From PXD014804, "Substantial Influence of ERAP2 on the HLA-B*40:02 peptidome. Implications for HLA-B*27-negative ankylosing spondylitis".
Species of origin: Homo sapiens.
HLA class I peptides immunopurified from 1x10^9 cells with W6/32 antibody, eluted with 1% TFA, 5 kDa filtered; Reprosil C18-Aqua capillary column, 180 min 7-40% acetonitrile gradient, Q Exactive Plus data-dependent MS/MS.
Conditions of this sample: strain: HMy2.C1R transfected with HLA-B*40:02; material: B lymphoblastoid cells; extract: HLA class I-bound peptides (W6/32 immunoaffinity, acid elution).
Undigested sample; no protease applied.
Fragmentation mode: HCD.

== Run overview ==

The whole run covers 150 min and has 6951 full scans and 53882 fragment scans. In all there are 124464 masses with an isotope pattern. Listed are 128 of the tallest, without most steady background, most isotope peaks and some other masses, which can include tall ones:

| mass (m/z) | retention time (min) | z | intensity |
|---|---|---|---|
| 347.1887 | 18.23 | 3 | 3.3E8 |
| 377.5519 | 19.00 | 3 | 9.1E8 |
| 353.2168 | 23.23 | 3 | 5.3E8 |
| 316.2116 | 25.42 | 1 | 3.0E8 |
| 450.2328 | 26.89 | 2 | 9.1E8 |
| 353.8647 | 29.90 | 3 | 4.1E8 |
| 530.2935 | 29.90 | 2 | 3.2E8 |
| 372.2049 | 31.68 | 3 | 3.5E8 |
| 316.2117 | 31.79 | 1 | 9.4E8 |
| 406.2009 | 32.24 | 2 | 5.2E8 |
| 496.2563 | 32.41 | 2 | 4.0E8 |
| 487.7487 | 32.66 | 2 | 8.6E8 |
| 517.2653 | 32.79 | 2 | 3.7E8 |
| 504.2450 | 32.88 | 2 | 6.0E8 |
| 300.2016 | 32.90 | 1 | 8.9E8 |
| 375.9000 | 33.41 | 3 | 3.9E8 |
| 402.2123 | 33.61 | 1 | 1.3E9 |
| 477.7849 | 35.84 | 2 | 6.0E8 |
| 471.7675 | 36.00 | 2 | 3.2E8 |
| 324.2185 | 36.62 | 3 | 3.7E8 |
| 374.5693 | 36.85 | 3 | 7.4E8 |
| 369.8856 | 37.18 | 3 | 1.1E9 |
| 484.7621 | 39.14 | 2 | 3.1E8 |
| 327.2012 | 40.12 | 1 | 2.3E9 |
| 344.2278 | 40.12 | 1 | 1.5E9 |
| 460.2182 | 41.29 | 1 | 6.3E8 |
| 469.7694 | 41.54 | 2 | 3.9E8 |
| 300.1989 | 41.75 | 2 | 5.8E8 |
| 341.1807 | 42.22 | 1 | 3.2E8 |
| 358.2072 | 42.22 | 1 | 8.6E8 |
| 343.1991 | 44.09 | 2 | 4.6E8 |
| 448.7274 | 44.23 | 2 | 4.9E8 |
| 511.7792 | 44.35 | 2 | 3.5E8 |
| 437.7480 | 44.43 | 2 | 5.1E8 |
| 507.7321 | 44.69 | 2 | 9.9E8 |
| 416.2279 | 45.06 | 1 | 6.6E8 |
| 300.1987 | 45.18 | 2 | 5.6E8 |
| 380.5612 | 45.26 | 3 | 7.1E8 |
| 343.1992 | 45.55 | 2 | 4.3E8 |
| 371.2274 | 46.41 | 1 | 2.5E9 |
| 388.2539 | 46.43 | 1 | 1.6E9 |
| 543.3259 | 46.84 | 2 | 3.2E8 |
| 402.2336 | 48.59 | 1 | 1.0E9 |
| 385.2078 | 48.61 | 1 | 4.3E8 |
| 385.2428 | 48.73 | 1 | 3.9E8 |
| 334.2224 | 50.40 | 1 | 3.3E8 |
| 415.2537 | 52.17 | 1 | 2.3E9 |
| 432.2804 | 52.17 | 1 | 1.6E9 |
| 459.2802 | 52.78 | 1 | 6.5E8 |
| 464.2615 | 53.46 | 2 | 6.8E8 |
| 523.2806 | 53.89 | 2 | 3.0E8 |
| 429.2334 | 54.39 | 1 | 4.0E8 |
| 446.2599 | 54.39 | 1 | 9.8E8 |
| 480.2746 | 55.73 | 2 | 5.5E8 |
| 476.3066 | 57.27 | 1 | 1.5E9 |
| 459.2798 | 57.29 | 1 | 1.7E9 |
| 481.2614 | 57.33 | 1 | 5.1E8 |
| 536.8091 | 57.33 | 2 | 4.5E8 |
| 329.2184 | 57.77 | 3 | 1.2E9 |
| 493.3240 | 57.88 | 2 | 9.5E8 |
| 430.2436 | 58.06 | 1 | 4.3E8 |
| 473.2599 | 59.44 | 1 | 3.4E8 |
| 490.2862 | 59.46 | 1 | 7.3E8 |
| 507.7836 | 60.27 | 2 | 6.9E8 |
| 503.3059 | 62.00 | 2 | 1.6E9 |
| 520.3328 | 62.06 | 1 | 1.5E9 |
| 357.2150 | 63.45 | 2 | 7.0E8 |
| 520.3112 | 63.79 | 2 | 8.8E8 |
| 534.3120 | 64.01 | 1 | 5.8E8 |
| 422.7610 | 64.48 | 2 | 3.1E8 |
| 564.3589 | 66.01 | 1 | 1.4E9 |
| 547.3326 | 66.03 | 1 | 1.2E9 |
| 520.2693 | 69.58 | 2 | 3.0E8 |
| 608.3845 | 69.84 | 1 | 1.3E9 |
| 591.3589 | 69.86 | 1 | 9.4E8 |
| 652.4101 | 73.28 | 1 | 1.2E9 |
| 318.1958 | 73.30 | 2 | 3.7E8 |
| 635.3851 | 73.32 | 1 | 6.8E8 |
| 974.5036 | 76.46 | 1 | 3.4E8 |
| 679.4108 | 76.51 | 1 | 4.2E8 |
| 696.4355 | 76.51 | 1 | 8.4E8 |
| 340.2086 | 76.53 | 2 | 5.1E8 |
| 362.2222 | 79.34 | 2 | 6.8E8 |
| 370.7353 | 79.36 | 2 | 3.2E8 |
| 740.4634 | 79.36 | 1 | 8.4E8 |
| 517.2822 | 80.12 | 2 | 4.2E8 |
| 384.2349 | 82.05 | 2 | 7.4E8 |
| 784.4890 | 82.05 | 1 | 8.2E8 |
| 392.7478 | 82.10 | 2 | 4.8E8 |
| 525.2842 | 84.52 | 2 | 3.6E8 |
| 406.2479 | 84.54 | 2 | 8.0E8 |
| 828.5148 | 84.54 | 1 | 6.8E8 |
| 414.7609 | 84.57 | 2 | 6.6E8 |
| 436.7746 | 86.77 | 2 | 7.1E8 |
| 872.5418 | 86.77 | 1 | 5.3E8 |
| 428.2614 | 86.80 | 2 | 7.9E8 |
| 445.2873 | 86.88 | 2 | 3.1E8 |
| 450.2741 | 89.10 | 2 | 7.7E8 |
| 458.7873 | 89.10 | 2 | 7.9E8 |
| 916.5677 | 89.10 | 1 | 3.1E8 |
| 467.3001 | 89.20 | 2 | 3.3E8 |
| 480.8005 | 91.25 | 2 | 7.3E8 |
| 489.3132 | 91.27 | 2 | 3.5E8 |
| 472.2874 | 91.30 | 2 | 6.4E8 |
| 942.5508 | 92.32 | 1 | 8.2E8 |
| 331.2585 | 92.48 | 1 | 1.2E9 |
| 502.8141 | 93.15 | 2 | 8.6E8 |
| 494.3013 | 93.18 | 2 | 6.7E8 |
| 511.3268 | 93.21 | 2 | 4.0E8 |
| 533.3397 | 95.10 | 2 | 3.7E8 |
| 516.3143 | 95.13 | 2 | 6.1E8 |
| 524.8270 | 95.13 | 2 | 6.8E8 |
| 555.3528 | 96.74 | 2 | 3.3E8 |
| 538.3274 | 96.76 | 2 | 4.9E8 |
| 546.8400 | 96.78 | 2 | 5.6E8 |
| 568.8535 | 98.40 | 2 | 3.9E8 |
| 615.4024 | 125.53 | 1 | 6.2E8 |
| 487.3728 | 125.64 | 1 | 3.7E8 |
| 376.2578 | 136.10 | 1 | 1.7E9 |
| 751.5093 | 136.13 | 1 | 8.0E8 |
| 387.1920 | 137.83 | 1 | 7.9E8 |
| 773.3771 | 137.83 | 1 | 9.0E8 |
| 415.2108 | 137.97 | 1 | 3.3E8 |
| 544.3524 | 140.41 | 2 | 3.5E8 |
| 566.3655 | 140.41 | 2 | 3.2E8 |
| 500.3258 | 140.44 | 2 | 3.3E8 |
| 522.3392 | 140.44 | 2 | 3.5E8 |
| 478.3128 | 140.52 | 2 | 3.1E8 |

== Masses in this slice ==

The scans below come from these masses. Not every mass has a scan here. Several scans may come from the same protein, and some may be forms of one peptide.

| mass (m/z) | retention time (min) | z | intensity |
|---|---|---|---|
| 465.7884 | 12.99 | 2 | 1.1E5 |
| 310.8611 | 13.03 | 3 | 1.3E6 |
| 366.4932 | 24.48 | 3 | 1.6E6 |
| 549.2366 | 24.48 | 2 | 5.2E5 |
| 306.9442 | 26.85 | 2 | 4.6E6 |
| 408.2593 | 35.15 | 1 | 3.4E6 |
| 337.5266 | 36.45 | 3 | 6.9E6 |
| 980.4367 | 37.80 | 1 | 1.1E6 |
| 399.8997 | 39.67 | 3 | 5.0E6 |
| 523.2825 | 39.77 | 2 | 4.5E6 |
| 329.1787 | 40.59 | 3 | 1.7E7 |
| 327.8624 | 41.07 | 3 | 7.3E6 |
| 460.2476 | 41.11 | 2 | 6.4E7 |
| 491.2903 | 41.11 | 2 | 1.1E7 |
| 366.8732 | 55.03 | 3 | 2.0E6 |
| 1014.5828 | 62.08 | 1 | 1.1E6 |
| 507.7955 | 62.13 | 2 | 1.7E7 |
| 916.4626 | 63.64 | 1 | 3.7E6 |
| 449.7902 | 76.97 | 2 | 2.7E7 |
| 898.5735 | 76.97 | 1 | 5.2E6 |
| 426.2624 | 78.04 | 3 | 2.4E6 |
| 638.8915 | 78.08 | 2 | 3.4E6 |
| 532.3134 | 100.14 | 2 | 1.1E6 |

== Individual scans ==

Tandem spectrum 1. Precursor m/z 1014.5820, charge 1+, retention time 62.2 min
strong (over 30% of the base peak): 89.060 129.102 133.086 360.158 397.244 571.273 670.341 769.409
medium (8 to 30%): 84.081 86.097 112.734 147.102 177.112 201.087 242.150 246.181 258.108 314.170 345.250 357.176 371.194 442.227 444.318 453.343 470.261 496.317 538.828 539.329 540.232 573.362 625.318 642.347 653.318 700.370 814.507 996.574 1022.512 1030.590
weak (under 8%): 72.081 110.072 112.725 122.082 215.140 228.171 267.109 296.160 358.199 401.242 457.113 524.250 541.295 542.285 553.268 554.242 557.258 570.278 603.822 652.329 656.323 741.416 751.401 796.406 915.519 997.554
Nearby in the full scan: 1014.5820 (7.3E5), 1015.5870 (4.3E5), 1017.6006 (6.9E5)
Fragment assignments: Imm-V at 72.081; Imm-K-NH3 at 84.081; Imm-L/I at 86.097; b2 at 201.087; y2-H2O at 228.171; y2 at 246.181; b3 at 314.170; y3 at 345.250; internal QEV at 357.176; internal ELQ at 371.194; b4 at 442.227; y4 at 444.318; internal LQEV at 470.261; b5-H2O at 553.268; b5-NH3 at 554.242; b5 at 571.273; y5 at 573.362; a6 at 642.347; b6-H2O at 652.329; b6-NH3 at 653.318; b6 at 670.341; a7 at 741.416; b7-H2O at 751.401; b7 at 769.409; y7 at 814.507; precursor-H2O at 996.574; precursor-NH3 at 997.554
Plausible peptides:
1. AELQEVVKV	99%
Protein: Cell division cycle 5-like protein (CDC5L, Q99459)

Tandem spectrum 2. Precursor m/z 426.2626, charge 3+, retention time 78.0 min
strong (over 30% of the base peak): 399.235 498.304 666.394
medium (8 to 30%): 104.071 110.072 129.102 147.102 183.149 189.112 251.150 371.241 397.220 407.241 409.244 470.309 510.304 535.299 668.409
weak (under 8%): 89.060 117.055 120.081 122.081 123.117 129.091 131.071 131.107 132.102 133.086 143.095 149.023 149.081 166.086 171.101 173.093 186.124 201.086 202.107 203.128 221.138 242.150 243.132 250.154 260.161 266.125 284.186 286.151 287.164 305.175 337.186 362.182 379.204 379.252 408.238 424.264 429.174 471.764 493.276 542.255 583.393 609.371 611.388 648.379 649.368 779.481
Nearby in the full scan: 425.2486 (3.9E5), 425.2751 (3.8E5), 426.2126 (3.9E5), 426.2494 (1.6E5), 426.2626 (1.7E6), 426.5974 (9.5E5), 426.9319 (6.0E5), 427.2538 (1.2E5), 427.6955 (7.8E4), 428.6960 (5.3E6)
Fragment assignments: Imm-H at 110.072; y1 at 132.102; y2-H2O at 242.150; y2-NH3 at 243.132; internal LH at 251.150; y2 at 260.161; internal HQ at 266.125; b2 at 286.151; a3 at 371.241; y3 at 397.220; b3 at 399.235; internal GVLH at 407.241; a4 at 470.309; y4-NH3 at 493.276; b4 at 498.304; y4 at 510.304; a5 at 583.393; y5 at 609.371; b5 at 611.388; y6-NH3 at 649.368; y6 at 666.394; b6 at 668.409; y7 at 779.481
Plausible peptides:
1. REIVIGVLHQL	99%
Protein: Max-like protein X (MLX, Q9UH92)

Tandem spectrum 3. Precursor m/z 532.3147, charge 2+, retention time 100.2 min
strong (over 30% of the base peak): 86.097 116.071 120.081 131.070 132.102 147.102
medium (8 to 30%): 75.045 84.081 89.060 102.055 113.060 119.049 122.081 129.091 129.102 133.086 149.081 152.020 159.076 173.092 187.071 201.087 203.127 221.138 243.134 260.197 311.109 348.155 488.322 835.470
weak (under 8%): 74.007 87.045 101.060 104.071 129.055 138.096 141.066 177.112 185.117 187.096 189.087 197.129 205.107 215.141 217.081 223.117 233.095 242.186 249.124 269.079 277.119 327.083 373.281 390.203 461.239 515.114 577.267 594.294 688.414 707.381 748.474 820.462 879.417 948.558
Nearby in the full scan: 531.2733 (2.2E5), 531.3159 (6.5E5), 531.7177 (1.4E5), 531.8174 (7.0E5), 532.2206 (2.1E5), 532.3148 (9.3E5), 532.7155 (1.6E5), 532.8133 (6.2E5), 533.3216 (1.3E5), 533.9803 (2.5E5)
Fragment assignments: Imm-K-NH3 at 84.081; Imm-L/I at 86.097; Imm-E at 102.055; y1 at 116.071; Imm-F at 120.081; a2 at 173.092; b2 at 201.087; b3 at 348.155; internal EFL at 390.203; b4 at 461.239; internal FLKV at 488.322; b7 at 835.470; b8 at 948.558
Plausible peptides:
1. AEFLKVFIP	40%
2. AEFLKVFLP	40%
3. anything else	20%
Protein: BCL2/adenovirus E1B 19 kDa protein-interacting protein 3-like (BNIP3L, O60238) (or a close relative)

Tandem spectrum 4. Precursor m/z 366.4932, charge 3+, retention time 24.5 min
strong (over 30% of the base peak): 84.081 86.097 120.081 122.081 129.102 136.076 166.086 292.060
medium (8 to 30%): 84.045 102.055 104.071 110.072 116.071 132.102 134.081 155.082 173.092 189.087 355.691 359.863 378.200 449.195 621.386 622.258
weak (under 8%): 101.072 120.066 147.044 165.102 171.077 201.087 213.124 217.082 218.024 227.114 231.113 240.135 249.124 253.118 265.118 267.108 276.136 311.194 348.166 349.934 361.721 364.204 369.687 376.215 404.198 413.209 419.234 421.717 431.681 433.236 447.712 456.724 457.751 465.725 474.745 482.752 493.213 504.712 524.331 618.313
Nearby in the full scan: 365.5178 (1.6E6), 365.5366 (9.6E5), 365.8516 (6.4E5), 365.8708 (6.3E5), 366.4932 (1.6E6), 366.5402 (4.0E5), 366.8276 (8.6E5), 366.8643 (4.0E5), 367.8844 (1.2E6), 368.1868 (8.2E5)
Fragment assignments: Imm-E-H2O at 84.045; Imm-Q at 101.072; Imm-E at 102.055; Imm-H at 110.072; Imm-F at 120.081; a2 at 173.092; b2 at 201.087; y2 at 227.114; y7²⁺ at 449.195; y4 at 493.213; b8²⁺ at 504.712; y5 at 622.258
Plausible peptides:
1. AEFQEHEHA	99%
Protein: RNA-binding protein 28 (RBM28, Q9NW13)

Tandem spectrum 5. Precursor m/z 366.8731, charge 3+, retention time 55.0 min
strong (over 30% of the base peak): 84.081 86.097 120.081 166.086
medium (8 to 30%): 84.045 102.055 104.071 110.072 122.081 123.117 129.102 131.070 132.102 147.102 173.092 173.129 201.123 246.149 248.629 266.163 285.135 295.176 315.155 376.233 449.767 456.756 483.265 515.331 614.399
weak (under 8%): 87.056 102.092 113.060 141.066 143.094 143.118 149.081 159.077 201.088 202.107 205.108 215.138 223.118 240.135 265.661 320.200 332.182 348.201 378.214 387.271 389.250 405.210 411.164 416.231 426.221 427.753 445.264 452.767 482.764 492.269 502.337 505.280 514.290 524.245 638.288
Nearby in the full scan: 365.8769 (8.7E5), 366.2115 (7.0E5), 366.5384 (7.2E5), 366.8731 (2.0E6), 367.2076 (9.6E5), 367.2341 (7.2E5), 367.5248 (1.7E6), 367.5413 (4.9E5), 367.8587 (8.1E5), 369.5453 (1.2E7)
Fragment assignments: Imm-E-H2O at 84.045; Imm-L/I at 86.097; Imm-E at 102.055; Imm-H at 110.072; Imm-F at 120.081; y1 at 132.102; a2 at 173.092; b2 at 201.088; y6²⁺ at 376.233; y3 at 387.271; y7²⁺ at 449.767; y8-H2O²⁺ at 505.280; y8²⁺ at 514.290; y4 at 515.331; y5 at 614.399
Plausible peptides:
1. AEFHVQRVL	99%
Protein: Peroxisome assembly protein 26 (PEX26, Q7Z412)

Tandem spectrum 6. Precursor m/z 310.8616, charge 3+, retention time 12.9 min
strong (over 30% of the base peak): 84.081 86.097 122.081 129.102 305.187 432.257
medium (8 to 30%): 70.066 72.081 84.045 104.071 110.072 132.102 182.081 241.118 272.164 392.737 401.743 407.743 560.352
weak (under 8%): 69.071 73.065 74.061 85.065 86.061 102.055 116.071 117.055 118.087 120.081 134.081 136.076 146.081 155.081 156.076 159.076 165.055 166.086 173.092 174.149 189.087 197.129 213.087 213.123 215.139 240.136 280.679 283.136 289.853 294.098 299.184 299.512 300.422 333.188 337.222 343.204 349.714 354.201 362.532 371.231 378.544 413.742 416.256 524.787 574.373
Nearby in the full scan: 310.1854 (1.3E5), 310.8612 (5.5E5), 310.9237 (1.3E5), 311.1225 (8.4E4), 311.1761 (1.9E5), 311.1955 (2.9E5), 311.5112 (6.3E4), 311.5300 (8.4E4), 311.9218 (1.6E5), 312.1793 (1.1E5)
Fragment assignments: Imm-V at 72.081; Imm-T at 74.061; Imm-E-H2O at 84.045; Imm-K-NH3 at 84.081; Imm-L/I at 86.097; Imm-E at 102.055; y1 at 118.087; b2-H2O at 240.136; b2-NH3 at 241.118; y5-NH3²⁺ at 272.164; y5²⁺ at 280.679; precursor-NH3³⁺ at 305.187; y6²⁺ at 337.222; b3-NH3 at 354.201; b3 at 371.231; y7-H2O²⁺ at 392.737; y7²⁺ at 401.743; y4 at 432.257; y5 at 560.352
Plausible peptides:
1. KEIKGRTV	99%
Protein: RNA-binding protein 28 (RBM28, Q9NW13)

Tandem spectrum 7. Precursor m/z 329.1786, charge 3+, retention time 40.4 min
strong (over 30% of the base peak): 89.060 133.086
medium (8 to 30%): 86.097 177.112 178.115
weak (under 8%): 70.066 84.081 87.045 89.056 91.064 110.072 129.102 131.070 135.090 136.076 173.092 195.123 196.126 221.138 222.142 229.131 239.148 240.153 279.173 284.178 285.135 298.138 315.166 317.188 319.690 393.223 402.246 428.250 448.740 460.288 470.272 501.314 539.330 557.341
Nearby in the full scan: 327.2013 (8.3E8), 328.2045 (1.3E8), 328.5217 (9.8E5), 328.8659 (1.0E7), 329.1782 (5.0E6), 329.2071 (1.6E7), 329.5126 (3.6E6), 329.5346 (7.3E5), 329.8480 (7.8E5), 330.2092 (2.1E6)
Compared with scan 5, the neutral mass is about 113.08 Da lighter. Moved by the same mass, divided by the ion's charge: that scan's y4 to 402.246 (y3 here), y5 to 501.314 (y4 here), y6²⁺ to 319.690 (y5²⁺ here), y7²⁺ to 393.223 (y6²⁺ here).
Fragment assignments: Imm-H at 110.072; a2 at 173.092; y5²⁺ at 319.690; y6²⁺ at 393.223; y3 at 402.246; y7-H2O²⁺ at 448.740; y4 at 501.314
Plausible peptides:
1. AEFHVQRV	90%
Protein: Peroxisome assembly protein 26 (PEX26, Q7Z412)

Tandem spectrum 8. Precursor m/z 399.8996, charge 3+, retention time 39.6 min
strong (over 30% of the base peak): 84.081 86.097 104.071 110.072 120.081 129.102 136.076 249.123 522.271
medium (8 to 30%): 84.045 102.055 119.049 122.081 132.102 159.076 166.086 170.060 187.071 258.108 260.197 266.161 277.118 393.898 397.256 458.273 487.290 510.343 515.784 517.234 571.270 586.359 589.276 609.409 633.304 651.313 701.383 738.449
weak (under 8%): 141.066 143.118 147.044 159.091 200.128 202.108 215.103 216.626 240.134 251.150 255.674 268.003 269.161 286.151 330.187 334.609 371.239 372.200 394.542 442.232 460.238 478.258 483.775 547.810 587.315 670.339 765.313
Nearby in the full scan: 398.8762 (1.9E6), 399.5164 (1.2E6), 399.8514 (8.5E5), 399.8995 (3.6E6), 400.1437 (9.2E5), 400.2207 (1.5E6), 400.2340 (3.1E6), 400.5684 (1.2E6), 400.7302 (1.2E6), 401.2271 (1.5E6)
Fragment assignments: none
Plausible peptides: none found

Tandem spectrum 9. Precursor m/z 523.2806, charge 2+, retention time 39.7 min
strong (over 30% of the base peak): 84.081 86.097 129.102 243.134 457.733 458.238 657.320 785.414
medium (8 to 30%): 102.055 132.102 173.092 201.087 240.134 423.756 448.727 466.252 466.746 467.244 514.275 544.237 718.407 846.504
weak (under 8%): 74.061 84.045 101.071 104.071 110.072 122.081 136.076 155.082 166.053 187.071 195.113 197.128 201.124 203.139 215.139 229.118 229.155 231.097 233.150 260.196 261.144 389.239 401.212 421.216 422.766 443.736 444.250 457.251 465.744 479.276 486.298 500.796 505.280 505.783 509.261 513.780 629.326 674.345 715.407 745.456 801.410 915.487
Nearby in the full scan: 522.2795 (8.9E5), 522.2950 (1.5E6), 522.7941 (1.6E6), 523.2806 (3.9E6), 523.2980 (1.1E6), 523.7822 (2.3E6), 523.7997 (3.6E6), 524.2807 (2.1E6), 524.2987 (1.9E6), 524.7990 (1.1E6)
Fragment assignments: Imm-E-H2O at 84.045; Imm-K-NH3 at 84.081; Imm-L/I at 86.097; Imm-E at 102.055; y1 at 132.102; b2-H2O at 240.134; y2-H2O at 243.134; y2 at 261.144; b7-H2O²⁺ at 448.727; b7²⁺ at 457.733; b7²⁺ M+1 at 458.238; precursor-H2O²⁺ at 514.275; internal EERE at 544.237; y5-H2O at 657.320; b6 at 785.414
Plausible peptides:
1. KELEEREI	25%
2. anything else	75%
Protein: Cell division cycle 5-like protein (CDC5L, Q99459), if the peptide is right

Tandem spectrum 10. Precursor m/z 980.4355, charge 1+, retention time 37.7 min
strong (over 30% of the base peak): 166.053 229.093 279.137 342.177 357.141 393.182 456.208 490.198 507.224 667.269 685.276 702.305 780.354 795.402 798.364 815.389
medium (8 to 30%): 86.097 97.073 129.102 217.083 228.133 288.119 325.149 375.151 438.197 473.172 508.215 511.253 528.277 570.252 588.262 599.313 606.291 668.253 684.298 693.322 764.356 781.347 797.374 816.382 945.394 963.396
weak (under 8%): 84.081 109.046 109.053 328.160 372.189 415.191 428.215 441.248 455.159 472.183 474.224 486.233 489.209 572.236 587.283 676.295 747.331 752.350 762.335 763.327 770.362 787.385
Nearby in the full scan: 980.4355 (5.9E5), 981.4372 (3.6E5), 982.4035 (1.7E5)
Fragment assignments: Imm-L/I at 86.097; y1 at 166.053; b2 at 217.083; internal NL at 228.133; internal NN at 229.093; y2 at 279.137; b3 at 288.119; internal VNN at 328.160; internal NNL at 342.177; b4-H2O at 357.141; internal ASVN at 372.189; b4 at 375.151; y3 at 393.182; internal SVNN at 415.191; internal VNNL at 441.248; b5-H2O at 456.208; b5 at 474.224; y4-H2O at 489.209; y4-NH3 at 490.198; y4 at 507.224; b6-H2O at 570.252; b6 at 588.262; y5 at 606.291; y6-NH3 at 676.295; b7-H2O at 684.298; b7-NH3 at 685.276; y6 at 693.322; b7 at 702.305; y7-NH3 at 747.331; y7 at 764.356; b8-H2O at 797.374; b8-NH3 at 798.364; b8 at 815.389
Plausible peptides:
1. SEASVNNLM[Oxidation]	99%
Protein: Mediator of RNA polymerase II transcription subunit 24 (MED24, O75448)

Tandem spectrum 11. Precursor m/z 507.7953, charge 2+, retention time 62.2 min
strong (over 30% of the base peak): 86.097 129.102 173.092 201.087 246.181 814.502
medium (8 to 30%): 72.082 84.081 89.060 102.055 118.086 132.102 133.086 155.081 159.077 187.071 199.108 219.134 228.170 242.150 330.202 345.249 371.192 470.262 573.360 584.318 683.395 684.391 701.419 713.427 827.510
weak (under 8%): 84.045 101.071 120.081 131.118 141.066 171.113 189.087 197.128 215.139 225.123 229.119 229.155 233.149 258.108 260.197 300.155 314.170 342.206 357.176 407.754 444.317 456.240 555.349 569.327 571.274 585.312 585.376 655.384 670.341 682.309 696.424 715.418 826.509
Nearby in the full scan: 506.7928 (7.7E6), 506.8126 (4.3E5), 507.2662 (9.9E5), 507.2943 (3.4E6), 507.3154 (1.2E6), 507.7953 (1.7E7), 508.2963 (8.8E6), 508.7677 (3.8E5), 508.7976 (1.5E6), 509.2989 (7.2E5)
The same neutral mass as scan 1, at another charge and at about the same time. Shared peaks include that scan's b3, b5, b6, y2, y3, y4, y5 and y7.
Fragment assignments: Imm-V at 72.082; Imm-E-H2O at 84.045; Imm-K-NH3 at 84.081; Imm-L/I at 86.097; Imm-Q at 101.071; Imm-E at 102.055; y1 at 118.086; a2 at 173.092; b2 at 201.087; y2-H2O at 228.170; internal EV at 229.119; y2-NH3 at 229.155; internal LQ at 242.150; y2 at 246.181; internal QE at 258.108; b3 at 314.170; y6-H2O²⁺ at 342.206; y3 at 345.249; internal QEV at 357.176; internal ELQ at 371.192; y7²⁺ at 407.754; y4 at 444.317; internal LQEV at 470.262; y5-H2O at 555.349; b5 at 571.274; y5 at 573.360; b6 at 670.341; y6-NH3 at 684.391; y6 at 701.419; y7 at 814.502
Plausible peptides:
1. AELQEVVKV	99%
Protein: Cell division cycle 5-like protein (CDC5L, Q99459)

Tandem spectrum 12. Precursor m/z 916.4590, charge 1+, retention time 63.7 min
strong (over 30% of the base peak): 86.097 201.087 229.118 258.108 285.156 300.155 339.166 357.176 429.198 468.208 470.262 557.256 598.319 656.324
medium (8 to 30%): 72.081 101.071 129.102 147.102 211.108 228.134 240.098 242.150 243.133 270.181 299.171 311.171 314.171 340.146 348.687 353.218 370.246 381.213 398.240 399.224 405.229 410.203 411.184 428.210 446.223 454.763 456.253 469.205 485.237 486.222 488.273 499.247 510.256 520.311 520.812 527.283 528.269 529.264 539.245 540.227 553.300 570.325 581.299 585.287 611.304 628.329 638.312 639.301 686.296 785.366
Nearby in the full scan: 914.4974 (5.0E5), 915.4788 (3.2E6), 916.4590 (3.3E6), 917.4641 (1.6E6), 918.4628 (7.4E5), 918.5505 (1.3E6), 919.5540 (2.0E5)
Fragment assignments: Imm-V at 72.081; Imm-L/I at 86.097; Imm-Q at 101.071; b2 at 201.087; y2-H2O at 243.133; b3 at 300.155; internal VEQ-H2O at 339.166; internal VEQ at 357.176; b4-H2O at 411.184; b4 at 429.198; y4-H2O at 470.262; internal EVEQ at 486.222; y4 at 488.273; a5 at 529.264; b5-H2O at 539.245; b5-NH3 at 540.227; b5 at 557.256; a6 at 628.329; b6-H2O at 638.312; b6-NH3 at 639.301; b6 at 656.324; b7 at 785.366
Plausible peptides:
1. AEVEQVEL	99%
Protein: RNA-binding protein 28 (RBM28, Q9NW13)

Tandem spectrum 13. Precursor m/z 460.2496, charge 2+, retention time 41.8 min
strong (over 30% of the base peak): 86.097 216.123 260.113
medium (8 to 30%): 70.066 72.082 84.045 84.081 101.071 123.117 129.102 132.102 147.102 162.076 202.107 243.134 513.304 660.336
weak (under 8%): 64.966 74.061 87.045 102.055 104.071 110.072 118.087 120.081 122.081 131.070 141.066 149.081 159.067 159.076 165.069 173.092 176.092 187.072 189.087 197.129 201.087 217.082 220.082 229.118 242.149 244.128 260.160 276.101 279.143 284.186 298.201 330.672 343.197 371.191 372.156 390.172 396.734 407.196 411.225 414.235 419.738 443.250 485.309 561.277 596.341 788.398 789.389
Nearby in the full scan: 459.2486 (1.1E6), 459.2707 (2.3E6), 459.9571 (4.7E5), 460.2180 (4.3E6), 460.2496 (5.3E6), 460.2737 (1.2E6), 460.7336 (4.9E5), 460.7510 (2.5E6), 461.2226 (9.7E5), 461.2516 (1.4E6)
Fragment assignments: Imm-V at 72.082; Imm-Q-NH3 at 84.045; Imm-K-NH3 at 84.081; Imm-L/I at 86.097; Imm-Q at 101.071; y1 at 132.102; y2-H2O at 242.149; y2-NH3 at 243.134; b2 at 244.128; y2 at 260.160; b6²⁺ at 330.672; b3 at 343.197; y3-NH3 at 390.172; y3 at 407.196; b4 at 414.235; a5 at 485.309; b5 at 513.304; b6-CH4SO at 596.341; b6 at 660.336; b7 at 788.398
Plausible peptides:
1. KDVAVM[Oxidation]QL	99%
Protein: Coatomer subunit alpha (COPA, P53621)

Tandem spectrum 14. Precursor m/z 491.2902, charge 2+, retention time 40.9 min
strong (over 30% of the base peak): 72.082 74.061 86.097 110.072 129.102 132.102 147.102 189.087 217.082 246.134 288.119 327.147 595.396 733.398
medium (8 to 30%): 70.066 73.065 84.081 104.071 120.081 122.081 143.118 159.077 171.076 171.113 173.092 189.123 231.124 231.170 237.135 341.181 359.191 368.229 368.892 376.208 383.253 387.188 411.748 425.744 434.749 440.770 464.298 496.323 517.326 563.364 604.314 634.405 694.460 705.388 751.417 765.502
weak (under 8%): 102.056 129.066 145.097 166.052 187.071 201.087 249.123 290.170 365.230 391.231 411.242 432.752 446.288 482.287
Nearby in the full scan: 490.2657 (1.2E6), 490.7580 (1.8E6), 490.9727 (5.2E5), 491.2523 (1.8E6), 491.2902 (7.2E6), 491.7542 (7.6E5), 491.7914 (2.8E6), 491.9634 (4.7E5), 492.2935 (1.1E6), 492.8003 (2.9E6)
Fragment assignments: Imm-V at 72.082; a1 at 74.061; Imm-K-NH3 at 84.081; Imm-L/I at 86.097; Imm-H at 110.072; y1 at 132.102; internal AV-CO at 143.118; internal DA-CO at 159.077; internal AV at 171.113; internal DA at 187.071; a2 at 189.087; b2 at 217.082; y2 at 231.170; internal HV at 237.135; b3 at 288.119; a4 at 359.191; internal VKH at 365.230; y3 at 368.229; b7²⁺ at 376.208; y7²⁺ at 383.253; b4 at 387.188; b8²⁺ at 425.744; y8²⁺ at 440.770; internal VVKH at 464.298; precursor-H2O²⁺ at 482.287; y4 at 496.323; y5 at 595.396; y6 at 694.460; b7-H2O at 733.398; b7 at 751.417; y7 at 765.502
Plausible peptides:
1. TDAVVKHVL	99%
Protein: Coatomer subunit alpha (COPA, P53621)

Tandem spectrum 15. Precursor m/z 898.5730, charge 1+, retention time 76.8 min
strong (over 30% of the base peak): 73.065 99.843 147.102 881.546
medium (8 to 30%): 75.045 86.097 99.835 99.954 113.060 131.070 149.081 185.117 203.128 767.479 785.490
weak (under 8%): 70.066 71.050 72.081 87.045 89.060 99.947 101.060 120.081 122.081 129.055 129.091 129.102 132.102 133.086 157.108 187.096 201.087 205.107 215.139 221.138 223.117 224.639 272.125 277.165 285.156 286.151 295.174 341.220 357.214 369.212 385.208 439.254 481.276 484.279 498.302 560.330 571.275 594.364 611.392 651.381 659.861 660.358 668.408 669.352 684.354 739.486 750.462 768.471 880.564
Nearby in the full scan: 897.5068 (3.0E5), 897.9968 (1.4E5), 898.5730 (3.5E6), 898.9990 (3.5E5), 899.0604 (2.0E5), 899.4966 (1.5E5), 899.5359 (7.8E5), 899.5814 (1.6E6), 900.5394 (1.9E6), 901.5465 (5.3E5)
Against scan 2, this peptide measures about 378.20 Da lighter. Recurring here: that scan's b2, b4, b5, b6 and y1.
Fragment assignments: Imm-V at 72.081; Imm-L/I at 86.097; y1 at 132.102; b2 at 286.151; b4-NH3 at 481.276; b4 at 498.302; b5-NH3 at 594.364; b5 at 611.392; b6-NH3 at 651.381; b6 at 668.408; a7 at 739.486; b7 at 767.479; precursor-H2O at 880.564; precursor-NH3 at 881.546
Plausible peptides:
1. REIVIGVL	90%
Protein: Max-like protein X (MLX, Q9UH92)

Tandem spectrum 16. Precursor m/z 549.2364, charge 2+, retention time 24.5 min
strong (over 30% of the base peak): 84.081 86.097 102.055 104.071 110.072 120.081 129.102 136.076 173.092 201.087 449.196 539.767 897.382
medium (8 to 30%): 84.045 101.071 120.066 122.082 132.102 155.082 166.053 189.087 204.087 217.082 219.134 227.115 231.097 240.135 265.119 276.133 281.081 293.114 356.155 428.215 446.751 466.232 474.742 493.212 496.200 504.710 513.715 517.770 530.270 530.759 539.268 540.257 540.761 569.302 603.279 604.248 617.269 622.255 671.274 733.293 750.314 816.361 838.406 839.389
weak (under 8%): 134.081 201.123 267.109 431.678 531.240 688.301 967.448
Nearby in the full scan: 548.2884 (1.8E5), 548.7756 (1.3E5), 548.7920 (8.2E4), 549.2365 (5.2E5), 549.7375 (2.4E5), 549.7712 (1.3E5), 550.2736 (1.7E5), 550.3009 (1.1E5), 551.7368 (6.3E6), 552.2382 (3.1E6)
Same neutral mass as scan 4, at another charge and at about the same time. The peaks in common include that scan's b2, b8²⁺, y2, y4, y5 and y7²⁺.
Fragment assignments: Imm-E-H2O at 84.045; Imm-Q at 101.071; Imm-E at 102.055; Imm-H at 110.072; Imm-F at 120.081; a2 at 173.092; b2 at 201.087; y2 at 227.115; y3 at 356.155; y7²⁺ at 449.196; y4 at 493.212; b8-NH3²⁺ at 496.200; b8²⁺ at 504.710; y8²⁺ at 513.715; y5-H2O at 604.248; y5 at 622.255; y6-NH3 at 733.293; y6 at 750.314; y7 at 897.382
Plausible peptides:
1. AEFQEHEHA	99%
Protein: RNA-binding protein 28 (RBM28, Q9NW13)

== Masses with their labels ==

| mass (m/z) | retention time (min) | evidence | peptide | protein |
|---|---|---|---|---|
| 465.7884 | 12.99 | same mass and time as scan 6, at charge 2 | KEIKGRTV | RBM28 |
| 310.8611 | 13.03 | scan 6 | KEIKGRTV | RBM28 |
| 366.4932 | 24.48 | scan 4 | AEFQEHEHA | RBM28 |
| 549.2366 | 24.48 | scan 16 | AEFQEHEHA | RBM28 |
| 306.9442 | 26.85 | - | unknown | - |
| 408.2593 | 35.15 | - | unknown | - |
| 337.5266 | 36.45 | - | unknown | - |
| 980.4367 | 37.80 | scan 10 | SEASVNNLM[Oxidation] | MED24 |
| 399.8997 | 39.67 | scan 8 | unknown | - |
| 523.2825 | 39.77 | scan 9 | KELEEREI (only a guess) | CDC5L, if the peptide is right |
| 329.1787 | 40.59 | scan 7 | AEFHVQRV | PEX26 |
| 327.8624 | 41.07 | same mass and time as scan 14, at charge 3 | TDAVVKHVL | COPA |
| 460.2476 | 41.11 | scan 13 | KDVAVM[Oxidation]QL | COPA |
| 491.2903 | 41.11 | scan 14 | TDAVVKHVL | COPA |
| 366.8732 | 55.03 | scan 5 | AEFHVQRVL | PEX26 |
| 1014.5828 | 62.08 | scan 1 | AELQEVVKV | CDC5L |
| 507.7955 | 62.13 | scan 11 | AELQEVVKV | CDC5L |
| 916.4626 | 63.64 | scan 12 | AEVEQVEL | RBM28 |
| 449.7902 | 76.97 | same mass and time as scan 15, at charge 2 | REIVIGVL | MLX |
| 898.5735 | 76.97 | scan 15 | REIVIGVL | MLX |
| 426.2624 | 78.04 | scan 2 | REIVIGVLHQL | MLX |
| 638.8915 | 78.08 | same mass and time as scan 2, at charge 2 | REIVIGVLHQL | MLX |
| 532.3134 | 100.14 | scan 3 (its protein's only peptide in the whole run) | AEFLKVFIP (I or L uncertain) | BNIP3L (or a close relative) (rests on one peptide) |

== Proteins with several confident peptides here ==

- Scans 2 and 15: 2 peptides of Max-like protein X (MLX, Q9UH92). These scans cover residues 283-293 of its 298 residues.
- Scans 4, 6, 12 and 16: 3 peptides of RNA-binding protein 28 (RBM28, Q9NW13). These scans cover residues 177-184, 545-553 and 654-661 of its 759 residues.
- Scans 5 and 7: 2 peptides of Peroxisome assembly protein 26 (PEX26, Q7Z412). These scans cover residues 160-168 of its 305 residues.
- Scans 13 and 14: 2 peptides of Coatomer subunit alpha (COPA, P53621). These scans cover residues 193-201 and 350-357 of its 1224 residues.